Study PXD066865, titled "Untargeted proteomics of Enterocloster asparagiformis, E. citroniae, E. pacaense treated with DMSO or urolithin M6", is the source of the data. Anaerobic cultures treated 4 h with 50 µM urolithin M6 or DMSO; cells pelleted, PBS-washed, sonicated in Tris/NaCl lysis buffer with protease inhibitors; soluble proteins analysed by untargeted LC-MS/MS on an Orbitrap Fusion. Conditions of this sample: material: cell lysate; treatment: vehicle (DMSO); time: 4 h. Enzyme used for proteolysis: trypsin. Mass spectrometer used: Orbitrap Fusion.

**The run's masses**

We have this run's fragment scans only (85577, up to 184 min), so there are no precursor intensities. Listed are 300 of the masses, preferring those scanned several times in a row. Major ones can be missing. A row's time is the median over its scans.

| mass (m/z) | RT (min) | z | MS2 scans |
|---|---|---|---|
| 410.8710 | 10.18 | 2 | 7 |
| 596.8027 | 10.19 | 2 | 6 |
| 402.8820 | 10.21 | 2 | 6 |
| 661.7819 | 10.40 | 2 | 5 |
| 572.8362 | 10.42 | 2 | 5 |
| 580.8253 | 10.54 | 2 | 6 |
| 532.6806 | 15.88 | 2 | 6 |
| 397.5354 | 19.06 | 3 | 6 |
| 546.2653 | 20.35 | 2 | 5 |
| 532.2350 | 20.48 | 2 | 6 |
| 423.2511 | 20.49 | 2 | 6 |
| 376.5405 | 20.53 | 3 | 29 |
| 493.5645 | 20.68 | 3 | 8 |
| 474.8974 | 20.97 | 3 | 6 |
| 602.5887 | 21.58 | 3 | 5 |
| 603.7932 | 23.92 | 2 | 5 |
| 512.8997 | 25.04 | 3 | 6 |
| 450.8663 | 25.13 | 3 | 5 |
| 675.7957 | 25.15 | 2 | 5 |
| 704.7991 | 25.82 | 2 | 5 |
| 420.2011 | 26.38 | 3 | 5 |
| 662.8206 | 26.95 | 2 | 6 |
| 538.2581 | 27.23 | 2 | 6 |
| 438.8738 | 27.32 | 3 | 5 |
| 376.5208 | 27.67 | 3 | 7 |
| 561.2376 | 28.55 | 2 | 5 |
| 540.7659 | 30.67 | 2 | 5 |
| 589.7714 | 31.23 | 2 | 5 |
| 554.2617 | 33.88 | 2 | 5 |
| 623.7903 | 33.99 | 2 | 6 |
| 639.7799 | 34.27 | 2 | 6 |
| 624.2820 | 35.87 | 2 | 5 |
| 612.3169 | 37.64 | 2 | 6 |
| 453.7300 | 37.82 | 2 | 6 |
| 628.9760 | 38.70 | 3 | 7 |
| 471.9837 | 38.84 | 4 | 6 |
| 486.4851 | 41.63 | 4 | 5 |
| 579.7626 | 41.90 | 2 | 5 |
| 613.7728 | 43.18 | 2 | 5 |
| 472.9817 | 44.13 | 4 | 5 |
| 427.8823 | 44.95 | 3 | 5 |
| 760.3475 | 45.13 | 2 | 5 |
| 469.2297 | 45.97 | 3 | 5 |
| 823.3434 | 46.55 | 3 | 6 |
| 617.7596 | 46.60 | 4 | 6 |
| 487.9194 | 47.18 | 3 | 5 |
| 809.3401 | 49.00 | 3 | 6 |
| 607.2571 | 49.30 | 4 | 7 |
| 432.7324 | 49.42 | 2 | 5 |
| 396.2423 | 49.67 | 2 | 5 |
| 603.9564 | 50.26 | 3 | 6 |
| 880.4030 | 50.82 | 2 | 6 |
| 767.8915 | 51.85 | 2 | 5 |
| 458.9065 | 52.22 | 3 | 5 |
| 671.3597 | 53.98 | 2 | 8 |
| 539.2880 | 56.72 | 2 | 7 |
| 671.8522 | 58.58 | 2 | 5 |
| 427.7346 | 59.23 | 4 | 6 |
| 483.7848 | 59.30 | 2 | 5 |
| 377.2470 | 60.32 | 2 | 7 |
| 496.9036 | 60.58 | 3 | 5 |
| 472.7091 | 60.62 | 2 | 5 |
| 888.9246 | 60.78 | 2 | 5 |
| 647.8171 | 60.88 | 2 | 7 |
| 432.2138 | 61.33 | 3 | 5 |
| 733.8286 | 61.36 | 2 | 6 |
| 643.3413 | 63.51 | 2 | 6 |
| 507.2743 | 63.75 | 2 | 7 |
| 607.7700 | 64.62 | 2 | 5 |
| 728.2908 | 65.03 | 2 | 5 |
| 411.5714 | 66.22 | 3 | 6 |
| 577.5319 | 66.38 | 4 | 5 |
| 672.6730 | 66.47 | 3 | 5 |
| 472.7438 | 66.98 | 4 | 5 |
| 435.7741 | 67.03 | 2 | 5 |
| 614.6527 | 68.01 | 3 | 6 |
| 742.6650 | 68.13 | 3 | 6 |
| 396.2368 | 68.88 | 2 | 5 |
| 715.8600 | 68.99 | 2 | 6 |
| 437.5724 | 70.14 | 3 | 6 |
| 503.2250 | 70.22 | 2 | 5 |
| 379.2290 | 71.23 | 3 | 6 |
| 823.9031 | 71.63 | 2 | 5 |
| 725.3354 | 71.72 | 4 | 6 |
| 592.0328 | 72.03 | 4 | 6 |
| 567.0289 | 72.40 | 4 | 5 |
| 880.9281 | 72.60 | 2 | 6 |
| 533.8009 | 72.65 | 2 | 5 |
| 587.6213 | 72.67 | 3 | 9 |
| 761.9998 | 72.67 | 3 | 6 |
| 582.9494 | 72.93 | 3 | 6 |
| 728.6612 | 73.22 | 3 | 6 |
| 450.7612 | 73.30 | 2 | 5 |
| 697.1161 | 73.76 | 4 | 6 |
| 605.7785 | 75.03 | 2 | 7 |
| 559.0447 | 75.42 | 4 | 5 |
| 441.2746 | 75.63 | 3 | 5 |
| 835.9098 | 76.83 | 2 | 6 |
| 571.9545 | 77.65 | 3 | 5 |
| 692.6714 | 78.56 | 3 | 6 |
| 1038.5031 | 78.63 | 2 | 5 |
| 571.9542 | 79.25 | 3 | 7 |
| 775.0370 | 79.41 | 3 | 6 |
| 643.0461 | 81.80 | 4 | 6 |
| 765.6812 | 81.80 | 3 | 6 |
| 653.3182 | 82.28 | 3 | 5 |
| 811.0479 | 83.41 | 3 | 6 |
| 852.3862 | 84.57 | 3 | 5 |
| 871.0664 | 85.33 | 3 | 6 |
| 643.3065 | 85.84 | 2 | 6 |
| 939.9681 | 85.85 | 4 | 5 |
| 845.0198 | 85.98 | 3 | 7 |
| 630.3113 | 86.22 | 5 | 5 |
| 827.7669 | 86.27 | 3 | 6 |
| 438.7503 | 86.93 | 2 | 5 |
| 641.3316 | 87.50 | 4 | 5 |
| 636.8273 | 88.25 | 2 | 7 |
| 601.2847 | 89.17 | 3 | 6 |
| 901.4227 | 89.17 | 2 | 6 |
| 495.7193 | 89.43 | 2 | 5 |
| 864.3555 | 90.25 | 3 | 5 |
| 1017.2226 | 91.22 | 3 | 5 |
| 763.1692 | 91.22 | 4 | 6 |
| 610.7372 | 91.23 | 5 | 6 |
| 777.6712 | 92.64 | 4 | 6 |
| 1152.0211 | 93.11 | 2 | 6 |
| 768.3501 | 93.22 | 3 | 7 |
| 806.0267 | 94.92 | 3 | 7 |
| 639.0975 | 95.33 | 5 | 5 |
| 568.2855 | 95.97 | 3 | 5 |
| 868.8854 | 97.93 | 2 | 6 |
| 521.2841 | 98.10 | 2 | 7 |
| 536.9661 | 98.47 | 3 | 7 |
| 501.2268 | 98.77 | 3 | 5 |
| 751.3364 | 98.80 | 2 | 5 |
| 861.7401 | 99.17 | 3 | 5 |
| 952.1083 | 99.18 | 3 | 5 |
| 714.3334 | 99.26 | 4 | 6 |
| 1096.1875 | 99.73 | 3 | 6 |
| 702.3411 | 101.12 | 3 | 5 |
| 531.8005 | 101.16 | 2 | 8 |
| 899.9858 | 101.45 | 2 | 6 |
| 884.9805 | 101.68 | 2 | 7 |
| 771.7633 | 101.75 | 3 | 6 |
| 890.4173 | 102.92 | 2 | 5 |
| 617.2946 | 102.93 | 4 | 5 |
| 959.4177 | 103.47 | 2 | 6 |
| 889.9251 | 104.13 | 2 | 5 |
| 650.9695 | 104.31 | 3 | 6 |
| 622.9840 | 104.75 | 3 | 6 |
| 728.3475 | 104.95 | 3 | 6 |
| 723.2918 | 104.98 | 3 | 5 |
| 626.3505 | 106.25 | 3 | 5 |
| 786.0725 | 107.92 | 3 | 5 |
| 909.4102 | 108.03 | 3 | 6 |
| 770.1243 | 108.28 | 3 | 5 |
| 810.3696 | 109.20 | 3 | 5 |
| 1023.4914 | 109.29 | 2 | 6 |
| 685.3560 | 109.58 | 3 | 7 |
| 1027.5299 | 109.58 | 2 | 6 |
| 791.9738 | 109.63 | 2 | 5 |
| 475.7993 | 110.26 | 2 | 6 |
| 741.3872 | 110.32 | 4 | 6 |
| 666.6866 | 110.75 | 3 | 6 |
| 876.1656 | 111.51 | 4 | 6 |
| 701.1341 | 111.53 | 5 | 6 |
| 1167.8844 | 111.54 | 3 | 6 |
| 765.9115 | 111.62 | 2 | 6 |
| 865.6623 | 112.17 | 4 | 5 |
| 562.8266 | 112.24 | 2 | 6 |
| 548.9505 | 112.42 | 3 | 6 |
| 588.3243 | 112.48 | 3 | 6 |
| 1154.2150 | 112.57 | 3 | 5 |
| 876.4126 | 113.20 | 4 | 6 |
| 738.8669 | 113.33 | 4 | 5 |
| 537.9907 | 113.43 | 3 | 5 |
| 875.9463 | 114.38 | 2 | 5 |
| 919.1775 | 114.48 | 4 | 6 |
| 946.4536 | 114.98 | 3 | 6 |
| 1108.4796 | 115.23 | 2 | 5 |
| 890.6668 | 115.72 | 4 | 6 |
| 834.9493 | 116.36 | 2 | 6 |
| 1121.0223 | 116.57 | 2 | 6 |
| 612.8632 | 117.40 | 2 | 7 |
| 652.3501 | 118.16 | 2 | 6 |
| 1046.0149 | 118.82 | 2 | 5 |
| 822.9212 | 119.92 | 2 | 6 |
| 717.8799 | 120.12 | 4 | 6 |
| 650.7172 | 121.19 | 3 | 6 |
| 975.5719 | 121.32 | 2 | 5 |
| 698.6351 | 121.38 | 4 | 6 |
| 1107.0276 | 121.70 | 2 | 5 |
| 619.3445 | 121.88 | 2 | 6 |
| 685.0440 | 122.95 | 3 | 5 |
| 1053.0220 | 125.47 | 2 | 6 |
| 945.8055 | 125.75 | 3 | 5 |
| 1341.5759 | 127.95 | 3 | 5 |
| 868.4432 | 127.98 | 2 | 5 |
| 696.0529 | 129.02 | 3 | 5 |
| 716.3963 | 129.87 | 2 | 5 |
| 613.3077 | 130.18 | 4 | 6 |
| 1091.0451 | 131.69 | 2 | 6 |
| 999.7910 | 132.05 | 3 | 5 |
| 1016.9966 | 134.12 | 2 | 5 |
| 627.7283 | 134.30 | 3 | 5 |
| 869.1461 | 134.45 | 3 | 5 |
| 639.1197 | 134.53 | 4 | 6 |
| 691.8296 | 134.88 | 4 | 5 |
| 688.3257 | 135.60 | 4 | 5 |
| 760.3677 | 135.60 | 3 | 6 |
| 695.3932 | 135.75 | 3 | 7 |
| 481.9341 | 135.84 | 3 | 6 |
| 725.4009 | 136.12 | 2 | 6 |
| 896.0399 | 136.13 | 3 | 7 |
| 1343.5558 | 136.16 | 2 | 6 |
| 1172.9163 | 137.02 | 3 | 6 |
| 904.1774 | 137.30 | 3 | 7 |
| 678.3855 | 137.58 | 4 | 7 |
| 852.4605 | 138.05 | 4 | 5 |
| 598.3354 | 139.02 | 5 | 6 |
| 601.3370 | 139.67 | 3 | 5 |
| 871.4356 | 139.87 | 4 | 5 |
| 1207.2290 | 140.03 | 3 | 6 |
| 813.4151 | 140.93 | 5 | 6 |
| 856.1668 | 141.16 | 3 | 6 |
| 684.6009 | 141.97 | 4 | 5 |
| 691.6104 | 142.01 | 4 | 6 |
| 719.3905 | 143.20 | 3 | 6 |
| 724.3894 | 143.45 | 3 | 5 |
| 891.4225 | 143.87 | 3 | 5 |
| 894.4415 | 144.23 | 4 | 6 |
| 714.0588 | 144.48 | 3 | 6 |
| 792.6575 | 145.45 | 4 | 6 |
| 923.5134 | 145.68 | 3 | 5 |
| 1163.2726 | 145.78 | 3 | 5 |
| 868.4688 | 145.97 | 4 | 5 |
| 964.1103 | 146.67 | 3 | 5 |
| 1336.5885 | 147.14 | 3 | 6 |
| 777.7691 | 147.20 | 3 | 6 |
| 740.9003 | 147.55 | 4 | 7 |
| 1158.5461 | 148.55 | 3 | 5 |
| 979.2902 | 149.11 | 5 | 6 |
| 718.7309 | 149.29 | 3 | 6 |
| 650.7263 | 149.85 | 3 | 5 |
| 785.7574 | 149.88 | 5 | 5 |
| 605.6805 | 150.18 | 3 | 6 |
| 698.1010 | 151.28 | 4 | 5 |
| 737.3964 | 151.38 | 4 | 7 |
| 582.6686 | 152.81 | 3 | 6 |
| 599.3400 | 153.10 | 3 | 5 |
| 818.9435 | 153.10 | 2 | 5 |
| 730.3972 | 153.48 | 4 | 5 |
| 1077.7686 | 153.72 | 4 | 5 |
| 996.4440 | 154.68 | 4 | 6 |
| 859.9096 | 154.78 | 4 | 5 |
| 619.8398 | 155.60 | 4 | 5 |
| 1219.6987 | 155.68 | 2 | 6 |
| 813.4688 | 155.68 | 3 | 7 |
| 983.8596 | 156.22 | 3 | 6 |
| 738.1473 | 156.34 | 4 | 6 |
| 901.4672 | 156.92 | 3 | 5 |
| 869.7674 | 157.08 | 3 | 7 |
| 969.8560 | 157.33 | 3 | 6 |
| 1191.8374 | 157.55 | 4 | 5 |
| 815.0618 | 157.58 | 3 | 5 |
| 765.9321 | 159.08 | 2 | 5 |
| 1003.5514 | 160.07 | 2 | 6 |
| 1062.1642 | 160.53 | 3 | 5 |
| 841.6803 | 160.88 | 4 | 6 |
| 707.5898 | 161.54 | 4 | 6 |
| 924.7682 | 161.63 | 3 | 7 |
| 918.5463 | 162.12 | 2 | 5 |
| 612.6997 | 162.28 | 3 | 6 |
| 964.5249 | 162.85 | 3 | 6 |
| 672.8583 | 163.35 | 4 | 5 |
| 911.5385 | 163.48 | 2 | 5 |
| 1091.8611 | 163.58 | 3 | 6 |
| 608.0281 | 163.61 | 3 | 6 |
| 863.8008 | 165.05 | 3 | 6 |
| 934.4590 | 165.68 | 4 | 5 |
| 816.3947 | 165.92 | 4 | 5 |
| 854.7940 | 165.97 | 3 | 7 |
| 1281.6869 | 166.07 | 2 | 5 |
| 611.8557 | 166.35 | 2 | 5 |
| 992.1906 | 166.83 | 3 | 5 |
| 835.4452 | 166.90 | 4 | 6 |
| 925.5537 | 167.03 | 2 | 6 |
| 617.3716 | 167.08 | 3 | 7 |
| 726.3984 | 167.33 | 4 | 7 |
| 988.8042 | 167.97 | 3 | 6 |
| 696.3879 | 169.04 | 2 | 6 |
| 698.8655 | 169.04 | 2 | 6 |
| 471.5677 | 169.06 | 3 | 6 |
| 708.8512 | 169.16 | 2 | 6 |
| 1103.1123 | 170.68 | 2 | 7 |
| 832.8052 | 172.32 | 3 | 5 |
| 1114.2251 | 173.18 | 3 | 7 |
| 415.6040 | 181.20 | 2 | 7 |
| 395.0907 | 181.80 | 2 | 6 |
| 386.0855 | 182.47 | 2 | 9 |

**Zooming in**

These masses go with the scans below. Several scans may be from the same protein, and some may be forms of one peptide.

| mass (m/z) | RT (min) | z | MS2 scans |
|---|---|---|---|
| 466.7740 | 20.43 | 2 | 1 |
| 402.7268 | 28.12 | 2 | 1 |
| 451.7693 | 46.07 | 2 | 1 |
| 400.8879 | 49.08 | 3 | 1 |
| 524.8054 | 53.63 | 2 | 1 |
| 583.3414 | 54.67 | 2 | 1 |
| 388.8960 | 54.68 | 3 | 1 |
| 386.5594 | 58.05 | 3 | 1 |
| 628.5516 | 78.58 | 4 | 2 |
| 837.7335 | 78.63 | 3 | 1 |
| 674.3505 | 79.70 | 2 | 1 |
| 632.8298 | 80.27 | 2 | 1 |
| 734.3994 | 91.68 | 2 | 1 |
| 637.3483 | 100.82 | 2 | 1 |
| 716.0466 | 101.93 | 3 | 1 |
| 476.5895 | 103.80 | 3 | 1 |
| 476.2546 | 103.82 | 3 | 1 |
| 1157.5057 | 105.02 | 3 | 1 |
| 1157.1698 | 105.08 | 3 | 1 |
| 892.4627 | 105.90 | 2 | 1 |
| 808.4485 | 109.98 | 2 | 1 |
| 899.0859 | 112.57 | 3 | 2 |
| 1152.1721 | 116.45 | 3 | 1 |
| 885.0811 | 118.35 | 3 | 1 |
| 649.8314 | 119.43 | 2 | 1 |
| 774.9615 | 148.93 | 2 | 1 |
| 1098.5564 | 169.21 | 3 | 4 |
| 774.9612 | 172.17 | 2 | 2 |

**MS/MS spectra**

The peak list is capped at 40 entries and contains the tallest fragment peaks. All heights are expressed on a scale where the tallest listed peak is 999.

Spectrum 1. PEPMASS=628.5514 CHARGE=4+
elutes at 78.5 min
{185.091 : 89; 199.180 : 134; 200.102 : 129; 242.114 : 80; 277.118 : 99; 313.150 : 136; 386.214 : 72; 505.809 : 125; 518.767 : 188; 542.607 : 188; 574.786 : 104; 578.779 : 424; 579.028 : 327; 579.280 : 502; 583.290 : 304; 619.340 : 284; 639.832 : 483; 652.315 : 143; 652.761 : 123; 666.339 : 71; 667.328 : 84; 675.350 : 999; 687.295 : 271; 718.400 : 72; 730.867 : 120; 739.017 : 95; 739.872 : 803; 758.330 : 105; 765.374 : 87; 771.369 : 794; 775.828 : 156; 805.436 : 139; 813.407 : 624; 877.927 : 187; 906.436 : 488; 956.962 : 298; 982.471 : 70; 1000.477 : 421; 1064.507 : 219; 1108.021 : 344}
Marked peaks:
  675.35 y11++
  739.87 y12++
  771.37 y21+++
  813.41 y13++
  579.28 y21++++ 2nd isotope
  906.44 y15++
  639.83 y10++
  578.78 y21++++
  1000.48 y17++
  1108.02 y20++
  579.03 y21++++ isotope
  583.29 y9++
  956.96 y16++
  1064.51 y19++
  518.77 y8++
  542.61 y13+++
  877.93 y14++
  652.32 y5
  313.15 int(APSG)
  200.10 b3
  730.87 y12-H2O++
  277.12 int(EF)
  739.02 y20+++
  185.09 int(PS)
  242.11 int(PSG)
  386.21 y3
  666.34 y11-H2O++
Assignment: GAAPSGASTGEFEALELRDHENPR (99%)
Source protein: Enolase (eno, A0A3E2VNE7, Enterocloster citroniae)

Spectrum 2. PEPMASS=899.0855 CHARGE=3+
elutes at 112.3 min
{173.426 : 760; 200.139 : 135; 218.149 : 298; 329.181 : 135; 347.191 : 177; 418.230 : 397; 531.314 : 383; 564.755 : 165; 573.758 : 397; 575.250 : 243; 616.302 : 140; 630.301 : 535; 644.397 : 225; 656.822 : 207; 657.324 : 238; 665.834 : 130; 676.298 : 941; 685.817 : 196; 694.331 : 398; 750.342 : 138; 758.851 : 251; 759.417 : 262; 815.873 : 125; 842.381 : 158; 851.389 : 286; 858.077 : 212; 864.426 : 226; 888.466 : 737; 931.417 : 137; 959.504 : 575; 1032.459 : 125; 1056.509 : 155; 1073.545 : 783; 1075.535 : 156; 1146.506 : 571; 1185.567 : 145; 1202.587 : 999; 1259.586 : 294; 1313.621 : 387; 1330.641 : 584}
Marked peaks: no assignments
Assignment: unassigned

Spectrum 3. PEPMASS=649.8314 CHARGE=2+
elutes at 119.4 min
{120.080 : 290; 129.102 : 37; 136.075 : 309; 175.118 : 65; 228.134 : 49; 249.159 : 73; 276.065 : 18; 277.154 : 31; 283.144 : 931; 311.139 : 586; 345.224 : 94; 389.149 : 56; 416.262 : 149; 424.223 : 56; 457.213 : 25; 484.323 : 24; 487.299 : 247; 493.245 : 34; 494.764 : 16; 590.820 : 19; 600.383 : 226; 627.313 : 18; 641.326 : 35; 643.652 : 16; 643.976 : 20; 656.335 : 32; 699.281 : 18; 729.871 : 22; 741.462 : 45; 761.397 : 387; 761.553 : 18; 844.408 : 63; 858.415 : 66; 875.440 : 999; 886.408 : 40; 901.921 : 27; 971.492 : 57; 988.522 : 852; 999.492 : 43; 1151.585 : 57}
Marked peaks:
  875.44 y8
  283.14 a2
  988.52 y9
  311.14 b2
  761.40 y7
  136.08 Y immonium
  120.08 F immonium
  487.30 y5
  600.38 y6
  416.26 y4
  345.22 y3
  249.16 int(YI-CO)
  858.42 y8-NH3
  175.12 y1
  1151.59 y10
  971.49 y9-NH3
  424.22 b3
  389.15 int(INC[+58.0055])
  228.13 int(IN)
  277.15 int(YI)
  276.07 int(NC[+58.0055])
  699.28 b5
  494.76 y9++
Assignment: FYINC[+58.0055]LAAGLR (90%)
Source protein: 3-isopropylmalate dehydratase small subunit (ABID13_003071, A0A3E2VMK4, Enterocloster citroniae)

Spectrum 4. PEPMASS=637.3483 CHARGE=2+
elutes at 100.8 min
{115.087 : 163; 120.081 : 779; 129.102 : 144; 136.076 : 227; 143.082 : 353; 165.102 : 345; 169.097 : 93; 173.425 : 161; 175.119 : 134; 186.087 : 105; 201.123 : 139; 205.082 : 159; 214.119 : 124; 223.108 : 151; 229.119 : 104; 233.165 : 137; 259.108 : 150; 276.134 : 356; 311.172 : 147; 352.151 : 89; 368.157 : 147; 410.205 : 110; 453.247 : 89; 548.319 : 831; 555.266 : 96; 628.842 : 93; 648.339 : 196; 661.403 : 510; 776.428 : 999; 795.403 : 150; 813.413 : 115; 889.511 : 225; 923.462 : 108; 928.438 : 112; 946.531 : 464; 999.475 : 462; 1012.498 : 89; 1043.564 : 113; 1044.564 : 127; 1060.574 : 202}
Marked peaks:
  776.43 y6
  548.32 y4
  661.40 y5
  946.53 y8
  143.08 b2
  136.08 Y immonium
  889.51 y7
  1060.57 y9
  115.09 a2
  368.16 b5-NH3
  201.12 int(LD-CO)
  175.12 y1
  214.12 b3
  186.09 int(AN)
  229.12 int(LD)
  628.84 p-NH3++
Assignment: AAANGLDLPLYR (99%)
Source protein: Enolase (eno, A0A3E2VNE7, Enterocloster citroniae)
Likely interfering peptide: FQADYKAVFGE [z=2] - y2 205.08, b2 276.13, y3 352.15, y7 813.41, b8 923.46, y8 928.44, y9 999.48

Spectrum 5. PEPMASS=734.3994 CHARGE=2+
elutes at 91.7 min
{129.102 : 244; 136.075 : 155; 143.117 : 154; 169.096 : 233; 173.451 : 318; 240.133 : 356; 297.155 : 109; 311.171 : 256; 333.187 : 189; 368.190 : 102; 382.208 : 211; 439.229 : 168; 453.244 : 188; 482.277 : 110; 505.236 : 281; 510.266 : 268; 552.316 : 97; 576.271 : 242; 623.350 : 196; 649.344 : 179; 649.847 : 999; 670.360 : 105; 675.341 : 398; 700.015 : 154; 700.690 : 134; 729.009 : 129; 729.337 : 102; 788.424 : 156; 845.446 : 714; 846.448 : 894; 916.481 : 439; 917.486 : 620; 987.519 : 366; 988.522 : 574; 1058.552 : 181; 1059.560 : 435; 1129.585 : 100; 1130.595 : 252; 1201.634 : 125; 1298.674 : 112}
Marked peaks:
  845.45 y9
  916.48 y10
  675.34 y7
  987.52 y11
  240.13 int(PAA)
  505.24 y5
  311.17 int(PAAA)
  576.27 y6
  382.21 int(PAAAA)
  623.35 b8
  333.19 y3
  453.24 int(PAAAAA)
  1058.55 y12
  649.34 y15++
  788.42 y8
  143.12 a2
  1129.59 y13
  552.32 b7
Assignment: GIPAAAAAGIVAGDASR (99%)
Source protein: UPF0597 protein CLOSTASPAR_03918 (CLOSTASPAR_03918, C0D3S7, [Clostridium] asparagiforme)

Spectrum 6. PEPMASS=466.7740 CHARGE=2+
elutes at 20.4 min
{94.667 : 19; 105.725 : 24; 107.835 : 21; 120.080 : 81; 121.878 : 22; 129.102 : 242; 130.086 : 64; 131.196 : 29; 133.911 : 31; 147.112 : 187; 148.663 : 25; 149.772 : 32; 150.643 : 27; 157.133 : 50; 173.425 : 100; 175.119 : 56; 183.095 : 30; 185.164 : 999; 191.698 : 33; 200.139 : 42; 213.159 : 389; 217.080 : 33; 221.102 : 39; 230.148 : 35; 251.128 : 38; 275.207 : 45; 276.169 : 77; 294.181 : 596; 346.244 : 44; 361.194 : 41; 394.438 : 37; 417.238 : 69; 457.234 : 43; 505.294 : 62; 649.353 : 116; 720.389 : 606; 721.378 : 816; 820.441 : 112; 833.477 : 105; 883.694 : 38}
Marked peaks:
  185.16 a2
  720.39 y7
  213.16 b2
  129.10 y1-H2O
  147.11 y1
  649.35 y6
  833.48 y8
  417.24 y8++
  130.09 y1-NH3
  275.21 y2
  346.24 y3
  200.14 int(AK)
  217.08 int(TD)
Assignment: VLASTDAKK (95%)
Source protein: 3-isopropylmalate dehydratase small subunit (ABID13_003071, A0A3E2VMK4, Enterocloster citroniae)

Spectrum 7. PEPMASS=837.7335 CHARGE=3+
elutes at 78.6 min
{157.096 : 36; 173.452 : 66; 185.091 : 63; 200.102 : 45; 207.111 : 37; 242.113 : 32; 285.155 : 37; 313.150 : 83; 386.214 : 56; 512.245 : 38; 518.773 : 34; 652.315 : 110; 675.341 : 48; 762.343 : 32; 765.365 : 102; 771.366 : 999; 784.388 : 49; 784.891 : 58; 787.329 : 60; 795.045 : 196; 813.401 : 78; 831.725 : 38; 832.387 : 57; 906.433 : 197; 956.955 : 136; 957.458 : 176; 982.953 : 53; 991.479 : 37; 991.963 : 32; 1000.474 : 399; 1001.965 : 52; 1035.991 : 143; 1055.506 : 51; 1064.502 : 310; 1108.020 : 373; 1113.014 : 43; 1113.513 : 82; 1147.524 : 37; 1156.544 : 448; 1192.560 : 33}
The same neutral mass as scan 1, in a different charge state and at about the same time. Shared peaks include scan 1's y11++, y13++, y15++, y16++, y17++, y19++, y20++ and y21+++.
Marked peaks:
  771.37 y21+++
  1156.54 y21++
  1000.47 y17++
  1108.02 y20++
  1064.50 y19++
  906.43 y15++
  795.05 y22+++
  957.46 y16++ isotope
  1035.99 y18++
  956.96 y16++
  652.32 y5
  313.15 int(APSG)
  813.40 y13++
  185.09 int(PS)
  386.21 y3
  1055.51 y19-H2O++
  675.34 y11++
  200.10 b3
  512.25 b7
  831.73 p-H2O+++
  157.10 int(PS-CO)
  991.96 y17-NH3++
  242.11 int(PSG)
Assignment: GAAPSGASTGEFEALELRDHENPR (99%)
Source protein: Enolase (eno, A0A3E2VNE7, Enterocloster citroniae)

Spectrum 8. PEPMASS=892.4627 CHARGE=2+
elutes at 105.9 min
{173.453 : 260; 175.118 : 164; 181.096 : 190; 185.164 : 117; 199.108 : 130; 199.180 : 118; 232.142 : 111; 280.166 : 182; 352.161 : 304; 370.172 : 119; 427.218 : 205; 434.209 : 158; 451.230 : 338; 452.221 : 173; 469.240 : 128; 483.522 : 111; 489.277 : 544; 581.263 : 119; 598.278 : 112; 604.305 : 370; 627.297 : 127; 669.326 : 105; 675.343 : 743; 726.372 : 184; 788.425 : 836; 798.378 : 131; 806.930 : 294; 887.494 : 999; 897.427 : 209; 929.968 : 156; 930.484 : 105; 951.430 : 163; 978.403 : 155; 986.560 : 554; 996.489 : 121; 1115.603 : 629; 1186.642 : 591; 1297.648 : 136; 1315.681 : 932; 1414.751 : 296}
Marked peaks:
  887.49 y9
  1315.68 y13
  788.43 y8
  675.34 y7
  1115.60 y11
  1186.64 y12
  986.56 y10
  489.28 y5
  604.31 y6
  451.23 b5-H2O
  352.16 b4-H2O
  1414.75 y14
  806.93 y16++
  897.43 b9
  427.22 int(PTVE)
  181.10 int(PT-H2O)
  175.12 y1
  199.11 int(PT)
  469.24 b5
  627.30 int(PTVEAE)
  996.49 b10
  370.17 b4
  598.28 b6
  232.14 y2
  669.33 b7
Assignment: GNPTVEAEVVLADGTVGR (99%)
Source protein: Enolase (eno, A0A3E2VNE7, Enterocloster citroniae)

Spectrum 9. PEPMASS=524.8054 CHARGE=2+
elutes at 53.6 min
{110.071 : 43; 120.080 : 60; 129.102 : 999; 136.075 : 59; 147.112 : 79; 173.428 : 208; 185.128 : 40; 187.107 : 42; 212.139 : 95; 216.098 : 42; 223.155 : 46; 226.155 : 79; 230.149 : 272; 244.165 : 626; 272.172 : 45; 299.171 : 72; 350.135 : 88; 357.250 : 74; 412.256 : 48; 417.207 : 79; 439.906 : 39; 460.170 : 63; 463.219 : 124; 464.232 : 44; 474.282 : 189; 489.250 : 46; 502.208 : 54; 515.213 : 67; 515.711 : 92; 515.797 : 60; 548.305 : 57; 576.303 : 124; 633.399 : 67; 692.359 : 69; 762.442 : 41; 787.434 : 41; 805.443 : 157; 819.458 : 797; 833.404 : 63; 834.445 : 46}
Marked peaks:
  129.10 y1-H2O
  819.46 y7
  244.17 y2
  230.15 b2
  474.28 y8++
  805.44 b7
  463.22 int(GEYL)
  212.14 b2-H2O
  350.14 int(GEY)
  226.16 y2-H2O
  147.11 y1
  357.25 y3
  692.36 b6
  633.40 y5
  515.80 p-H2O++
  136.08 Y immonium
  762.44 y6
  787.43 b7-H2O
Assignment: TKGEYLLPK (99%)
Source protein: Enolase (eno, A0A3E2VNE7, Enterocloster citroniae)

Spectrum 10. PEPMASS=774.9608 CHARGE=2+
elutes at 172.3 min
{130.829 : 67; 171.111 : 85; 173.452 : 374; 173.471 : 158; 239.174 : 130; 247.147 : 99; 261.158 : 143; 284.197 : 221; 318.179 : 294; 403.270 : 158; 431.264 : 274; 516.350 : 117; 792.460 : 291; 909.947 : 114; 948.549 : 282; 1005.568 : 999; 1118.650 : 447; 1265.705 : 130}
Marked peaks:
  1005.57 y11
  1118.65 y12
  318.18 int(GLF)
  792.46 y8
  948.55 y10
  431.26 b4
  284.20 b3
  403.27 a4
  261.16 int(LF)
  1265.71 y13
  171.11 b2
Assignment: IGLFLGGVLFGTAGVK (90%)
Source protein: 3-isopropylmalate dehydratase small subunit (ABID13_003071, A0A3E2VMK4, Enterocloster citroniae)

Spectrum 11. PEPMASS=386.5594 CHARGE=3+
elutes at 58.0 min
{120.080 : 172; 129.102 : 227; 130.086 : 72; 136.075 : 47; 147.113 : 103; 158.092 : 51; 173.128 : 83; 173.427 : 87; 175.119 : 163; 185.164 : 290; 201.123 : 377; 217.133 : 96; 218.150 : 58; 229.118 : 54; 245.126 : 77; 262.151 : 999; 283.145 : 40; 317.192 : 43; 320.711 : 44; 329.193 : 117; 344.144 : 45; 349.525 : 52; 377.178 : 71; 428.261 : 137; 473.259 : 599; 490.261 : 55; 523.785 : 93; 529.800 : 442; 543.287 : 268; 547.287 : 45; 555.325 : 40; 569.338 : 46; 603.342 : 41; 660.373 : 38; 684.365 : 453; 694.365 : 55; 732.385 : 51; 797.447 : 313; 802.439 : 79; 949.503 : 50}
Marked peaks:
  262.15 y2
  473.26 y8++
  529.80 y9++
  201.12 int(ID-CO)
  185.16 a2
  175.12 y1
  245.13 y2-NH3
  377.18 y3
  490.26 y4
  229.12 int(ID)
  158.09 y1-NH3
  732.39 y6
  603.34 y5
  555.33 b5
Assignment: VIGREIIDSR (99%)
Source protein: Enolase (eno, A0A3E2VNE7, Enterocloster citroniae)

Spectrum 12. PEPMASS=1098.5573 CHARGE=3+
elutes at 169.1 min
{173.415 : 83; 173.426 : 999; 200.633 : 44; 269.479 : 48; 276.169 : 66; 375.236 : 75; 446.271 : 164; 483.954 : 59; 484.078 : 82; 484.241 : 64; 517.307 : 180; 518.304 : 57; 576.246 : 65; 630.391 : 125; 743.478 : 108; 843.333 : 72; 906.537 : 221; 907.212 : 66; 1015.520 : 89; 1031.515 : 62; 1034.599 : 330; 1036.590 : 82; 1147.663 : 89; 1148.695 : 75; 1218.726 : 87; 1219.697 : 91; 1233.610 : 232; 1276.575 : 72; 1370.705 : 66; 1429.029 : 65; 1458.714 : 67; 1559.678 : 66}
Marked peaks:
  1034.60 y9
  1233.61 b13
  906.54 y8
  517.31 y5
  446.27 y4
  630.39 y6
  743.48 y7
  1015.52 b11
  1218.73 y11
  375.24 y3
  276.17 y2
Assignment: KLATSVGDEGGFAPDLGSDEEAIQYILAAVTR (90%)
Source protein: Enolase (eno, A0A3E2VNE7, Enterocloster citroniae)

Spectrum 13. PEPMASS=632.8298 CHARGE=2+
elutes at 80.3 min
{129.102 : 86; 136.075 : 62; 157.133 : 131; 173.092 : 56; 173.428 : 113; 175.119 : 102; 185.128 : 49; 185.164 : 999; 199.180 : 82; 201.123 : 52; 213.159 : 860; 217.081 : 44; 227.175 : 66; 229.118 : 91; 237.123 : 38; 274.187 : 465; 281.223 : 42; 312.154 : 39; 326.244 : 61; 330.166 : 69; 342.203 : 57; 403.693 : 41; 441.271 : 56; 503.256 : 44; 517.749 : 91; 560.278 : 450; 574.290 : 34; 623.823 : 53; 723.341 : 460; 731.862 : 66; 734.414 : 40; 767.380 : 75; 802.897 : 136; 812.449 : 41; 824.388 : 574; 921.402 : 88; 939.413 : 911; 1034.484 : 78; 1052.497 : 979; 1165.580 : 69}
Marked peaks:
  185.16 a2
  1052.50 y9
  939.41 y8
  213.16 b2
  824.39 y7
  274.19 y2
  723.34 y6
  560.28 y5
  175.12 y1
  517.75 y9-H2O++
  229.12 int(LD)
  921.40 y8-H2O
  199.18 int(LL-CO)
  1034.48 y9-H2O
  330.17 int(LDT)
  1165.58 y10
  227.18 int(LL)
  136.08 Y immonium
  326.24 b3
  342.20 int(LLD)
  441.27 b4
  623.82 p-H2O++
  201.12 int(LD-CO)
  217.08 int(DT)
  503.26 y4
  403.69 y7-H2O++
  312.15 int(LDT-H2O)
  574.29 y10-H2O++
Assignment: VLLDTYGNDVR (99%)
Source protein: UPF0597 protein CLOSTASPAR_03918 (CLOSTASPAR_03918, C0D3S7, [Clostridium] asparagiforme)

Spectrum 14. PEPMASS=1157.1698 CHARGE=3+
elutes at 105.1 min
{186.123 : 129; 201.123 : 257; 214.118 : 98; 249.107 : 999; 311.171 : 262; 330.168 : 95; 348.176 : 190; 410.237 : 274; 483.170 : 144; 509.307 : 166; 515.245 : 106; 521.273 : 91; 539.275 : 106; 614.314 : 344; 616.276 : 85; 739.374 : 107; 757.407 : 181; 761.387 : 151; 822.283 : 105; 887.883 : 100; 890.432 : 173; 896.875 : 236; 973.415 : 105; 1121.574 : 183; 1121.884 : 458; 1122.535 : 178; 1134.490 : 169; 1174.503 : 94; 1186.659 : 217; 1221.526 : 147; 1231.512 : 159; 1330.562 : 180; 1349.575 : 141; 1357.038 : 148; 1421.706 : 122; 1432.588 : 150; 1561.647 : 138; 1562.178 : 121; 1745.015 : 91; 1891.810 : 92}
Marked peaks:
  249.11 y2
  614.31 b5
  410.24 int(PVNV)
  311.17 int(PVN)
  201.12 int(VT)
  896.88 b16++
  348.18 y3
  757.41 y7
  890.43 b7
  1134.49 b9
  509.31 int(PVNVV)
  761.39 b6
  1357.04 b24++
  1221.53 b10
  1349.58 b12
  1561.65 b28++
  186.12 int(VN-CO)
  515.25 b4
  887.88 b16-H2O++
  214.12 int(VN)
  330.17 y3-H2O
  1891.81 b17
Assignment: KQEEVFEDESGAEDQAVSEEM[Oxidation]AEEPVNVVTE (90%)
Source protein: 3-isopropylmalate dehydratase small subunit (ABID13_003071, A0A3E2VMK4, Enterocloster citroniae)

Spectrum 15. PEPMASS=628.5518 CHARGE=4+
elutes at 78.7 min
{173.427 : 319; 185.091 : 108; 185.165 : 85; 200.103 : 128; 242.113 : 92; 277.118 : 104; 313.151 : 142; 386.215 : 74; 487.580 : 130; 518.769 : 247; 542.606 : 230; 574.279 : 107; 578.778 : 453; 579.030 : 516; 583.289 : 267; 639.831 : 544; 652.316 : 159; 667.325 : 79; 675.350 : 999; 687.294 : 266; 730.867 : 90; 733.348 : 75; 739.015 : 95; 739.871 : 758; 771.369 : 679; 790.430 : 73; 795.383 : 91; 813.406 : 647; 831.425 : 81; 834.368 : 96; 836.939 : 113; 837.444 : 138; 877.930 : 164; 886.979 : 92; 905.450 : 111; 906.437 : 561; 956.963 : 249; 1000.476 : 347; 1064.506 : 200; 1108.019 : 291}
Same neutral mass as scan 7, at another charge and at about the same time. The peaks in common include scan 7's y11++, y13++, y15++, y16++, y17++, y19++, y20++ and y21+++.
Marked peaks:
  675.35 y11++
  739.87 y12++
  771.37 y21+++
  813.41 y13++
  906.44 y15++
  639.83 y10++
  579.03 y21++++ isotope
  578.78 y21++++
  1000.48 y17++
  1108.02 y20++
  583.29 y9++
  956.96 y16++
  518.77 y8++
  542.61 y13+++
  1064.51 y19++
  877.93 y14++
  652.32 y5
  313.15 int(APSG)
  200.10 b3
  185.09 int(PS)
  574.28 y9-H2O++
  277.12 int(EF)
  739.02 y20+++
  242.11 int(PSG)
  730.87 y12-H2O++
  667.33 y17+++
  386.22 y3
Assignment: GAAPSGASTGEFEALELRDHENPR (99%)
Source protein: Enolase (eno, A0A3E2VNE7, Enterocloster citroniae)

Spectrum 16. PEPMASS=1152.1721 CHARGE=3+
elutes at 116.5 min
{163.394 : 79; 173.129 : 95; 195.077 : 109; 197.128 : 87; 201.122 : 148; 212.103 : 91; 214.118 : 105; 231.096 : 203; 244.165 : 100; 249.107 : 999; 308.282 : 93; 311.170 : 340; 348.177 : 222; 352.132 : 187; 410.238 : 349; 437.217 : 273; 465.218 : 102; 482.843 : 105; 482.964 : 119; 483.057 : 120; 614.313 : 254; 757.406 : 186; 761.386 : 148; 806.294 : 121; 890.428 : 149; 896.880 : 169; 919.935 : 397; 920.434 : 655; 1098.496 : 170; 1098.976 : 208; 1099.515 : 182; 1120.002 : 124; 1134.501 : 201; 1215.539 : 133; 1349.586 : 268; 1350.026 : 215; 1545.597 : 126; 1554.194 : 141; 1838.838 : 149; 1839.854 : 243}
Marked peaks:
  249.11 y2
  410.24 int(PVNV)
  311.17 int(PVN)
  1349.59 b12
  614.31 b5
  348.18 y3
  231.10 y2-H2O
  1134.50 b9
  757.41 y7
  896.88 b16++
  890.43 b7
  761.39 b6
Assignment: KQEEVFEDESGAEDQAVSEEMAEEPVNVVTE at M+1 (90%)
Source protein: 3-isopropylmalate dehydratase small subunit (ABID13_003071, A0A3E2VMK4, Enterocloster citroniae)

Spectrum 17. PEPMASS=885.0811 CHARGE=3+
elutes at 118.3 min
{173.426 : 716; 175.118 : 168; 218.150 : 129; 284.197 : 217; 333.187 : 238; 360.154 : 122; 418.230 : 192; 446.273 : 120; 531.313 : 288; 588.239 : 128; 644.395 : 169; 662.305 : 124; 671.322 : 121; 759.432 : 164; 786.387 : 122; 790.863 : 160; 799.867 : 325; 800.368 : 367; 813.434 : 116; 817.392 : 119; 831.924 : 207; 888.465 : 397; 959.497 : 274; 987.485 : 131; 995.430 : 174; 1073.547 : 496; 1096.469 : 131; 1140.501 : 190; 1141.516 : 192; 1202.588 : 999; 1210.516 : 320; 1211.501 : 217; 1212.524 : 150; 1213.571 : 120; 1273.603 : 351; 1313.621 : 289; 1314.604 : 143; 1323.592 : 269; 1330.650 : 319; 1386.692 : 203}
Marked peaks:
  1202.59 y11
  1073.55 y10
  888.47 y8
  1210.52 b11
  1330.65 y12
  1313.62 y12-NH3
  531.31 y5
  959.50 y9
  1323.59 b12
  418.23 y4
  995.43 b9
  644.40 y6
  759.43 y7
  790.86 b14++
  1096.47 b10
  218.15 y2
  662.31 b12++
Assignment: AKDC[+58.0055]VM[+15.9949]TTATNIQENAEDILAEAK (90%)
Source protein: 3-isopropylmalate dehydratase small subunit (ABID13_003071, A0A3E2VMK4, Enterocloster citroniae)

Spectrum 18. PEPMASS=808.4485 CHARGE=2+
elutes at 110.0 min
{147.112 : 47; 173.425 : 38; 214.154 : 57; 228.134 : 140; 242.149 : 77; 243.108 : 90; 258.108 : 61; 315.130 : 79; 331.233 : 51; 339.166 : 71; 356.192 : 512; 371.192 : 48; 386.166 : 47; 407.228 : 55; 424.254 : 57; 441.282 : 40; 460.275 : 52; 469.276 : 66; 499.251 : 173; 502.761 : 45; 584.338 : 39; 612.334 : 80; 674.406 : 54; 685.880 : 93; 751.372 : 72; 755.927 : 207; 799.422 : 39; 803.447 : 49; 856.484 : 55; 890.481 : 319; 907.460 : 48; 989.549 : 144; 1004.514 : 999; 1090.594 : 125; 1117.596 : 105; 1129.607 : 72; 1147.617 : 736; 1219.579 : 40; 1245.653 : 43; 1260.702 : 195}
Marked peaks:
  1147.62 y11
  356.19 b3
  890.48 y8
  1260.70 y12
  989.55 y9
  228.13 b2
  1090.59 y10
  685.88 y13-H2O++
  243.11 int(NQ)
  242.15 int(QI)
  1129.61 y11-H2O
  339.17 b3-NH3
  469.28 b4
  214.15 int(QI-CO)
  674.41 y6
  460.28 y4
  331.23 y3
  803.45 y7
  147.11 y1
  441.28 a4
Assignment: LNQIGTVSETLEAIK (99%)
Source protein: Enolase (eno, A0A3E2VNE7, Enterocloster citroniae)

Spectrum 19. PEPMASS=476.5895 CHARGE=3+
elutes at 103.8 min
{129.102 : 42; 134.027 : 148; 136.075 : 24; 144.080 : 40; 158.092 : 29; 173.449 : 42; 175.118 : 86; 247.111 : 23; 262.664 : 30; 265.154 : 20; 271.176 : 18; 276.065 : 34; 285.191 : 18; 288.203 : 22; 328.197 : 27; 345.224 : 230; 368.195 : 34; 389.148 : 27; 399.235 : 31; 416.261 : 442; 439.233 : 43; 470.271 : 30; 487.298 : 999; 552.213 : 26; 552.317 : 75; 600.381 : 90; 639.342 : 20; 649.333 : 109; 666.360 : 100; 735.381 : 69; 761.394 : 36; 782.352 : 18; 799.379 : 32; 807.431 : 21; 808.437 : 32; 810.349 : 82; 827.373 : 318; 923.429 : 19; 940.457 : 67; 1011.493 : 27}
Marked peaks:
  487.30 y5
  416.26 y4
  827.37 b6
  345.22 y3
  649.33 b5-NH3
  666.36 b5
  600.38 y6
  175.12 y1
  810.35 b6-NH3
  552.32 b4
  940.46 b7
  439.23 b3
  761.39 y7
  276.07 int(NC[+58.0055])
  799.38 a6
  399.24 y4-NH3
  470.27 y5-NH3
  158.09 y1-NH3
  1011.49 b8
  328.20 y3-NH3
  389.15 int(INC[+58.0055])
  552.21 int(YINC[+58.0055])
  136.08 Y immonium
  288.20 y2
  923.43 b7-NH3
  271.18 y2-NH3
Assignment: KFYINC[+58.0055]LAAGLR at M+1 (90%)
Source protein: 3-isopropylmalate dehydratase small subunit (ABID13_003071, A0A3E2VMK4, Enterocloster citroniae)

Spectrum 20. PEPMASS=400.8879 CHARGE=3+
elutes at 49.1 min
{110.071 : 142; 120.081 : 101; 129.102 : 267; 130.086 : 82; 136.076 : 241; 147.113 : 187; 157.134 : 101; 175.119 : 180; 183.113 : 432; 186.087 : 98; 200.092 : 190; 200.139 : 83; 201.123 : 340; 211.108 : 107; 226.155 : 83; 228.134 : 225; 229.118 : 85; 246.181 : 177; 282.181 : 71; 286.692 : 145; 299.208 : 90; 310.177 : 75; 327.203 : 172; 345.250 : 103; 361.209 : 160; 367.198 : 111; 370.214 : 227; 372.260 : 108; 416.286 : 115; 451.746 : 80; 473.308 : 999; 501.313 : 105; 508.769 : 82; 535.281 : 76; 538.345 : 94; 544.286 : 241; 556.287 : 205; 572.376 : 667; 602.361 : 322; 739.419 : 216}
Marked peaks:
  602.36 y5
  544.29 y9++
  136.08 Y immonium
  370.21 y6++
  739.42 y6
  175.12 y1
  327.20 int(NIV)
  361.21 y6-H2O++
  110.07 H immonium
  501.31 y4
  157.13 a2
  508.77 y8++
  451.75 y7++
  535.28 y9-H2O++
Assignment: IANYHTNIVR (99%)
Source protein: UPF0597 protein CLOSTASPAR_03918 (CLOSTASPAR_03918, C0D3S7, [Clostridium] asparagiforme)

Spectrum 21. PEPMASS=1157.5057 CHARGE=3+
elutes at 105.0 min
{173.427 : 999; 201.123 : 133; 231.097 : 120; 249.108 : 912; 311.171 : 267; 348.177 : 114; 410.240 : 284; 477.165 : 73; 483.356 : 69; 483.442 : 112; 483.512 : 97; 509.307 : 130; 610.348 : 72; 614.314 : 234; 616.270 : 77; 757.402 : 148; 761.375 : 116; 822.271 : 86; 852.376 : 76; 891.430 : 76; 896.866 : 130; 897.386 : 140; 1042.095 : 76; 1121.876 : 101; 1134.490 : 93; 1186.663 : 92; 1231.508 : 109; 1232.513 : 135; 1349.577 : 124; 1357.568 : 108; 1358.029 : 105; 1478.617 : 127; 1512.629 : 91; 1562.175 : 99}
Marked peaks:
  249.11 y2
  410.24 int(PVNV)
  311.17 int(PVN)
  614.31 b5
  757.40 y7
  509.31 int(PVNVV)
  896.87 b16++
  1478.62 b13
  1349.58 b12
  231.10 y2-H2O
  761.38 b6
  348.18 y3
  1134.49 b9
  477.17 int(EEM[Oxidation]A)
  610.35 int(PVNVVT)
Assignment: KQEEVFEDESGAEDQAVSEEM[Oxidation]AEEPVNVVTE at M+1 (90%)
Source protein: 3-isopropylmalate dehydratase small subunit (ABID13_003071, A0A3E2VMK4, Enterocloster citroniae)

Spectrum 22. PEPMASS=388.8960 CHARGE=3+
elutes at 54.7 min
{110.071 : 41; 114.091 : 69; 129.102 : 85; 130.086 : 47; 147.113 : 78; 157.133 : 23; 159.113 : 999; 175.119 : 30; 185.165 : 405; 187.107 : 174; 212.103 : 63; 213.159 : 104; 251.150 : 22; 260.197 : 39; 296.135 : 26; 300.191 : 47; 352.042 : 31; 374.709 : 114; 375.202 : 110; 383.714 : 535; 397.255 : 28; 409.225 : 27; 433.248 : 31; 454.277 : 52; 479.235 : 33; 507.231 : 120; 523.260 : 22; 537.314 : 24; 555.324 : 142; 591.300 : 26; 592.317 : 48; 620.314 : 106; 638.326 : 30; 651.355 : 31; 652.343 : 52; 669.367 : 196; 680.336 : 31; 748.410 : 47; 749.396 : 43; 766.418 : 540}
Marked peaks:
  159.11 a2
  766.42 y7
  383.71 y7++
  185.17 int(VI-CO)
  669.37 y6
  187.11 b2
  555.32 y5
  507.23 int(PNTGH)
  374.71 y7-H2O++
  375.20 y7-NH3++
  620.31 int(PNTGHL)
  213.16 int(VI)
  129.10 y1-H2O
  147.11 y1
  212.10 int(PN)
  454.28 y4
  652.34 y6-NH3
  130.09 y1-NH3
  748.41 y7-H2O
  300.19 b3
  749.40 y7-NH3
  110.07 H immonium
  260.20 y2
  433.25 y8++
  651.36 y6-H2O
  397.26 y3
  296.14 int(TGH)
  537.31 y5-H2O
  251.15 int(HL)
Assignment: SVIVPNTGHLK (99%)
Source protein: UPF0597 protein CLOSTASPAR_03918 (CLOSTASPAR_03918, C0D3S7, [Clostridium] asparagiforme)

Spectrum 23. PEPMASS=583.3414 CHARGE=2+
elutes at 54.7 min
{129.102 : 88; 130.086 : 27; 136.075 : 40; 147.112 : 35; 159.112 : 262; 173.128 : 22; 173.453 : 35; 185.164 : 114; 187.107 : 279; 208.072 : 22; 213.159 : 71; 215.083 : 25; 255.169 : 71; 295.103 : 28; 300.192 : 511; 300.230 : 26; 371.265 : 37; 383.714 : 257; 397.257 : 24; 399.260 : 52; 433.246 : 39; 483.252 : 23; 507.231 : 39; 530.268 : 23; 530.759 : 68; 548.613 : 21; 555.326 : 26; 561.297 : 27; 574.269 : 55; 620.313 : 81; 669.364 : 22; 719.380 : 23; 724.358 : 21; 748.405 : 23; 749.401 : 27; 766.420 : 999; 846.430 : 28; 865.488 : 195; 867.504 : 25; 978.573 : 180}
Marked peaks:
  766.42 y7
  300.19 b3
  187.11 b2
  159.11 a2
  383.71 y7++
  865.49 y8
  978.57 y9
  185.16 int(VI-CO)
  129.10 y1-H2O
  620.31 int(PNTGHL)
  213.16 int(VI)
  399.26 b4
  433.25 y8++
  507.23 int(PNTGH)
  371.27 a4
  147.11 y1
  130.09 y1-NH3
  555.33 y5
  397.26 y3
  748.41 y7-H2O
  669.36 y6
Assignment: SVIVPNTGHLK at M+1 (99%)
Source protein: UPF0597 protein CLOSTASPAR_03918 (CLOSTASPAR_03918, C0D3S7, [Clostridium] asparagiforme)

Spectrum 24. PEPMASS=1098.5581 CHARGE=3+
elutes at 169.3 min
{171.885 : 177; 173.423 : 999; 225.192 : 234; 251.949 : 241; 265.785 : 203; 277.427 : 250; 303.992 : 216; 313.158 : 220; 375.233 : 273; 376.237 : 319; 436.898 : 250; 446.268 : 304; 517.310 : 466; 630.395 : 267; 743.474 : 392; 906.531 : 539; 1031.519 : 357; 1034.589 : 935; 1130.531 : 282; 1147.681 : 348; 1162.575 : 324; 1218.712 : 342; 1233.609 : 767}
Same precursor as scan 12 and at about the same time. The peaks in common include that scan's y3, y4, y5, y6, y7, y8, y9 and y11.
Marked peaks:
  1034.59 y9
  1233.61 b13
  906.53 y8
  517.31 y5
  743.47 y7
  1147.68 y10
  1218.71 y11
  1162.58 b12
  446.27 y4
  1130.53 b23++
  375.23 y3
  630.40 y6
Assignment: KLATSVGDEGGFAPDLGSDEEAIQYILAAVTR (90%)
Source protein: Enolase (eno, A0A3E2VNE7, Enterocloster citroniae)

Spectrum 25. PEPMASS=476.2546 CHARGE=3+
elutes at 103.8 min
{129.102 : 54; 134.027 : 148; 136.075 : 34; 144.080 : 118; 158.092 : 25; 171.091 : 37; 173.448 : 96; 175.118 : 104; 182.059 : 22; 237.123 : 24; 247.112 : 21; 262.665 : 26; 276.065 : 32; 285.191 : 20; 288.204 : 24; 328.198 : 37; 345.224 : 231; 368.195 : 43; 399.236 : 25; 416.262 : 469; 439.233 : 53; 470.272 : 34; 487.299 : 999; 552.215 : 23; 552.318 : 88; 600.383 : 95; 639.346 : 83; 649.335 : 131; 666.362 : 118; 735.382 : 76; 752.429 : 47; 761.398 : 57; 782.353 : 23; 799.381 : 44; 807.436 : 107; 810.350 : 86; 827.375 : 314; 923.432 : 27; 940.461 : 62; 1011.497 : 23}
Relative to scan 3, this peptide measures about 128.09 Da heavier. Shared peaks include scan 3's y1, y3, y4, y5, y6 and y7. Shifted by that mass: scan 3's b2 to 439.23 (b3 here), b3 to 552.32 (b4 here), b5 to 827.38 (b6 here).
Marked peaks:
  487.30 y5
  416.26 y4
  827.38 b6
  345.22 y3
  649.34 b5-NH3
  666.36 b5
  175.12 y1
  600.38 y6
  552.32 b4
  810.35 b6-NH3
  940.46 b7
  761.40 y7
  439.23 b3
  799.38 a6
  328.20 y3-NH3
  136.08 Y immonium
  470.27 y5-NH3
  276.07 int(NC[+58.0055])
  923.43 b7-NH3
  158.09 y1-NH3
  399.24 y4-NH3
  288.20 y2
  1011.50 b8
  552.22 int(YINC[+58.0055])
Assignment: KFYINC[+58.0055]LAAGLR (90%)
Source protein: 3-isopropylmalate dehydratase small subunit (ABID13_003071, A0A3E2VMK4, Enterocloster citroniae)

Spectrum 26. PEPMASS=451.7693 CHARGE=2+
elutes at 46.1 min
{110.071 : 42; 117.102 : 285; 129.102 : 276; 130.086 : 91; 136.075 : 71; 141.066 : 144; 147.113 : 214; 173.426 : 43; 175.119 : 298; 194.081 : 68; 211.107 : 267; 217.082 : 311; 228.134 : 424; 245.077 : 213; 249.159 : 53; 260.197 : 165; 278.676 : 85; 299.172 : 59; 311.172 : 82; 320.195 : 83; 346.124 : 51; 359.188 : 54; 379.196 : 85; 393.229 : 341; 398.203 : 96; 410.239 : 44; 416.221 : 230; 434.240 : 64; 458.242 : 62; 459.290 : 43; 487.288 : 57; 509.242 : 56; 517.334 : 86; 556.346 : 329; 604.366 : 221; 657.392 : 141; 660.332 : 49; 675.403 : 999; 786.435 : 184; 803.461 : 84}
Marked peaks:
  675.40 y7
  228.13 b2
  393.23 y8-H2O++
  129.10 y1-H2O
  211.11 b2-NH3
  604.37 y6
  147.11 y1
  786.44 y8-NH3
  260.20 y2
  657.39 y7-H2O
  130.09 y1-NH3
  517.33 y5
  803.46 y8
  299.17 b3
Assignment: VQASGSIIK (99%)
Source protein: UPF0597 protein CLOSTASPAR_03918 (CLOSTASPAR_03918, C0D3S7, [Clostridium] asparagiforme)

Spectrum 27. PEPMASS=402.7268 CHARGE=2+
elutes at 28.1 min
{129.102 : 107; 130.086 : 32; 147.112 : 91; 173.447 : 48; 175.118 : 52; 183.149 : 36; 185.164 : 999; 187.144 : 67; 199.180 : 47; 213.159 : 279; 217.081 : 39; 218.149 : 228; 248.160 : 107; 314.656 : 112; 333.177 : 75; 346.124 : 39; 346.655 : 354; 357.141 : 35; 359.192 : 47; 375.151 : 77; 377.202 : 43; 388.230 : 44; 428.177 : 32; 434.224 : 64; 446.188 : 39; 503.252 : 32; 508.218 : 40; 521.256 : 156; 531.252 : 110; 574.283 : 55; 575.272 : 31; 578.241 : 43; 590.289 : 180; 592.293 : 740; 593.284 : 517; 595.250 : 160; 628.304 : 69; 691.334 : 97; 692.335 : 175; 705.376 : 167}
Against scan 6, the neutral mass is about 128.09 Da lighter. Shared peaks include scan 6's b2 and y1. Moved by the same mass: scan 6's y3 to 218.15 (y2 here), y6 to 521.26 (y5 here), y7 to 592.29 (y6 here), y8 to 705.38 (y7 here).
Marked peaks:
  185.16 a2
  592.29 y6
  213.16 b2
  218.15 y2
  705.38 y7
  521.26 y5
  129.10 y1-H2O
  147.11 y1
  375.15 int(ASTD)
  333.18 y3
  434.22 y4
  574.28 y6-H2O
  217.08 int(TD)
  130.09 y1-NH3
  575.27 y6-NH3
Assignment: VLASTDAK (99%)
Source protein: 3-isopropylmalate dehydratase small subunit (ABID13_003071, A0A3E2VMK4, Enterocloster citroniae)

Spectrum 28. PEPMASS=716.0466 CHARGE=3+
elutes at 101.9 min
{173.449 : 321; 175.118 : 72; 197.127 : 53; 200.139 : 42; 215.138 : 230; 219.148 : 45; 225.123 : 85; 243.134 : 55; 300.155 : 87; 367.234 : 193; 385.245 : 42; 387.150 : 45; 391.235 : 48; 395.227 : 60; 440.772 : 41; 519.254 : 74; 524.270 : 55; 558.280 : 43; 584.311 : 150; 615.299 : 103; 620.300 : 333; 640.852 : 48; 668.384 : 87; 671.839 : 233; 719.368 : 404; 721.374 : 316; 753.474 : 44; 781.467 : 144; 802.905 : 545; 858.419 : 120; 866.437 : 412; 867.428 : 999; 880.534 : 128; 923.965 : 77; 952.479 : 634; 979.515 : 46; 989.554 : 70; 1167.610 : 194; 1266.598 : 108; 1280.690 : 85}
Marked peaks:
  866.44 y7
  719.37 y6
  620.30 y5
  1167.61 b11
  584.31 b11++
  781.47 b7
  880.53 b8
  1266.60 y11
  668.38 b6
  1280.69 b12
  519.25 y4
  175.12 y1
  640.85 b12++
  391.24 b7++
  979.52 y8
  387.15 int(VGDD)
  753.47 a7
  440.77 b8++
Assignment: LGNRVQLVGDDLFVTNTER (99%)
Source protein: Enolase (eno, A0A3E2VNE7, Enterocloster citroniae)

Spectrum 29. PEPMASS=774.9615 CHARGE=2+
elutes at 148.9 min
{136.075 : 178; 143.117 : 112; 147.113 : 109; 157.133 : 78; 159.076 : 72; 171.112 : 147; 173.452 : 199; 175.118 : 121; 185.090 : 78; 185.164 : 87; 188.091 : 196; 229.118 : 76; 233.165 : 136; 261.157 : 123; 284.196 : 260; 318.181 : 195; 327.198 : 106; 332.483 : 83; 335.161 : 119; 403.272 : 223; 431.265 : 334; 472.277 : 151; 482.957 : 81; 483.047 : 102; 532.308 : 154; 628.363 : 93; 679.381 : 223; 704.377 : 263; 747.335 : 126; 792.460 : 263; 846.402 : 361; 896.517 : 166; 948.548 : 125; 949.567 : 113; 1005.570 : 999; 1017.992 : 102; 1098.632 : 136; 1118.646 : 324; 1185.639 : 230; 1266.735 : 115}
The same precursor as scan 10, but 23 min earlier. Recurring here: scan 10's b2, b3, b4, y8, y10, y11 and y12.
Marked peaks:
  1005.57 y11
  431.27 b4
  1118.65 y12
  792.46 y8
  284.20 b3
  679.38 y7
  403.27 a4
  318.18 int(GLF)
  532.31 y6
  171.11 b2
  233.17 int(LF-CO)
  948.55 y10
  261.16 int(LF)
  143.12 a2
  147.11 y1
  159.08 int(GT)
Assignment: IGLFLGGVLFGTAGVK (99%)
Source protein: 3-isopropylmalate dehydratase small subunit (ABID13_003071, A0A3E2VMK4, Enterocloster citroniae)

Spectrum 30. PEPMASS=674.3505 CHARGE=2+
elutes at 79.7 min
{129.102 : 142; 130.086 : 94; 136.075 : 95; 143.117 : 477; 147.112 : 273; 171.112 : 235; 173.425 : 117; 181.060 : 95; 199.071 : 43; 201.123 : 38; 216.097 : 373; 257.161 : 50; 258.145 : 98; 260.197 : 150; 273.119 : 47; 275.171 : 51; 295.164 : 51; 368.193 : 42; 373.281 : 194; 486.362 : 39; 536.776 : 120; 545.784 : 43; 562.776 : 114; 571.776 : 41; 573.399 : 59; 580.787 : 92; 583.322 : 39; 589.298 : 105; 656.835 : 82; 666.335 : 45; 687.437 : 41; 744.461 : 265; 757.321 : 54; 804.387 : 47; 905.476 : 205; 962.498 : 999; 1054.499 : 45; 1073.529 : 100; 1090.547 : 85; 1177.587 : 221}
Marked peaks:
  962.50 y9
  143.12 a2
  216.10 int(SQ)
  147.11 y1
  744.46 y7
  171.11 b2
  1177.59 y11
  905.48 y8
  373.28 y3
  260.20 y2
  129.10 y1-H2O
  536.78 y10-H2O++
  589.30 y11++
  1073.53 y10-NH3
  258.15 b3
  130.09 y1-NH3
  580.79 y11-NH3++
  1090.55 y10
  573.40 y5
  273.12 int(SQG)
  545.78 y10++
  368.19 b4-H2O
  687.44 y6
  486.36 y4
  201.12 int(IS)
Assignment: GISQGC[+58.0055]GNSILIK (90%)
Source protein: Enolase (eno, A0A3E2VNE7, Enterocloster citroniae)

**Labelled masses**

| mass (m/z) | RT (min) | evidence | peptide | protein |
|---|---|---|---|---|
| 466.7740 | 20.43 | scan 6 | VLASTDAKK | 3-isopropylmalate dehydratase small subunit (A0A3E2VMK4) |
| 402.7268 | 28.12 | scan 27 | VLASTDAK | 3-isopropylmalate dehydratase small subunit (A0A3E2VMK4) |
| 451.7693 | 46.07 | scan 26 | VQASGSIIK | UPF0597 protein CLOSTASPAR_03918 (C0D3S7) |
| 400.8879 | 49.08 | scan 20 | IANYHTNIVR | UPF0597 protein CLOSTASPAR_03918 (C0D3S7) |
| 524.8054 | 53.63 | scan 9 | TKGEYLLPK | eno |
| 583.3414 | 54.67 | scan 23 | SVIVPNTGHLK at M+1 | UPF0597 protein CLOSTASPAR_03918 (C0D3S7) |
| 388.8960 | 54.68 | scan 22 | SVIVPNTGHLK | UPF0597 protein CLOSTASPAR_03918 (C0D3S7) |
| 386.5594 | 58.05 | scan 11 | VIGREIIDSR | eno |
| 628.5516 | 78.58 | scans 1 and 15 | GAAPSGASTGEFEALELRDHENPR | eno |
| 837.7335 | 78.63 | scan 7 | GAAPSGASTGEFEALELRDHENPR | eno |
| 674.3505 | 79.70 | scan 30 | GISQGC[+58.0055]GNSILIK | eno |
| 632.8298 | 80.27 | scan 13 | VLLDTYGNDVR | UPF0597 protein CLOSTASPAR_03918 (C0D3S7) |
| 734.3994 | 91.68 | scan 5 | GIPAAAAAGIVAGDASR | UPF0597 protein CLOSTASPAR_03918 (C0D3S7) |
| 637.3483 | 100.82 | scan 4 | AAANGLDLPLYR | eno |
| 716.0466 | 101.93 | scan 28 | LGNRVQLVGDDLFVTNTER | eno |
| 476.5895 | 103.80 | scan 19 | KFYINC[+58.0055]LAAGLR at M+1 | 3-isopropylmalate dehydratase small subunit (A0A3E2VMK4) |
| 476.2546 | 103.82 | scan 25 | KFYINC[+58.0055]LAAGLR | 3-isopropylmalate dehydratase small subunit (A0A3E2VMK4) |
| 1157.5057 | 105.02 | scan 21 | KQEEVFEDESGAEDQAVSEEM[Oxidation]AEEPVNVVTE at M+1 | 3-isopropylmalate dehydratase small subunit (A0A3E2VMK4) |
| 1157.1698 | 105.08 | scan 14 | KQEEVFEDESGAEDQAVSEEM[Oxidation]AEEPVNVVTE | 3-isopropylmalate dehydratase small subunit (A0A3E2VMK4) |
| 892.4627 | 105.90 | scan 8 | GNPTVEAEVVLADGTVGR | eno |
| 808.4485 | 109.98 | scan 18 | LNQIGTVSETLEAIK | eno |
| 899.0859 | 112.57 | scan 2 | unknown | - |
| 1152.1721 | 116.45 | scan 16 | KQEEVFEDESGAEDQAVSEEMAEEPVNVVTE at M+1 | 3-isopropylmalate dehydratase small subunit (A0A3E2VMK4) |
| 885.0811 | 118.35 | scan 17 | AKDC[+58.0055]VM[+15.9949]TTATNIQENAEDILAEAK | 3-isopropylmalate dehydratase small subunit (A0A3E2VMK4) |
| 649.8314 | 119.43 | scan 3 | FYINC[+58.0055]LAAGLR | 3-isopropylmalate dehydratase small subunit (A0A3E2VMK4) |
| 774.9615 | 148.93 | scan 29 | IGLFLGGVLFGTAGVK | 3-isopropylmalate dehydratase small subunit (A0A3E2VMK4) |
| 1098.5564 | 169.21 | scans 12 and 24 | KLATSVGDEGGFAPDLGSDEEAIQYILAAVTR | eno |
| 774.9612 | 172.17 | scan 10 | IGLFLGGVLFGTAGVK | 3-isopropylmalate dehydratase small subunit (A0A3E2VMK4) |

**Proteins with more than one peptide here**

- Scans 1, 4, 7, 8, 9, 11, 12, 15, 18, 24, 28 and 30: 9 peptides of Enolase (eno, A0A3E2VNE7, Enterocloster citroniae). These scans cover residues 9-60, 123-134, 199-230, 254-262, 307-325 and 329-356 of its 431 residues.
- Scans 3, 6, 10, 14, 16, 17, 19, 21, 25, 27 and 29: 7 peptides of 3-isopropylmalate dehydratase small subunit (ABID13_003071, A0A3E2VMK4, Enterocloster citroniae). These scans cover residues 10-69 and 76-106 of its 106 residues.
- Scans 5, 13, 20, 22, 23 and 26: 5 peptides of UPF0597 protein CLOSTASPAR_03918 (CLOSTASPAR_03918, C0D3S7, [Clostridium] asparagiforme). These scans cover residues 53-61, 65-92, 145-154 and 228-238 of its 431 residues.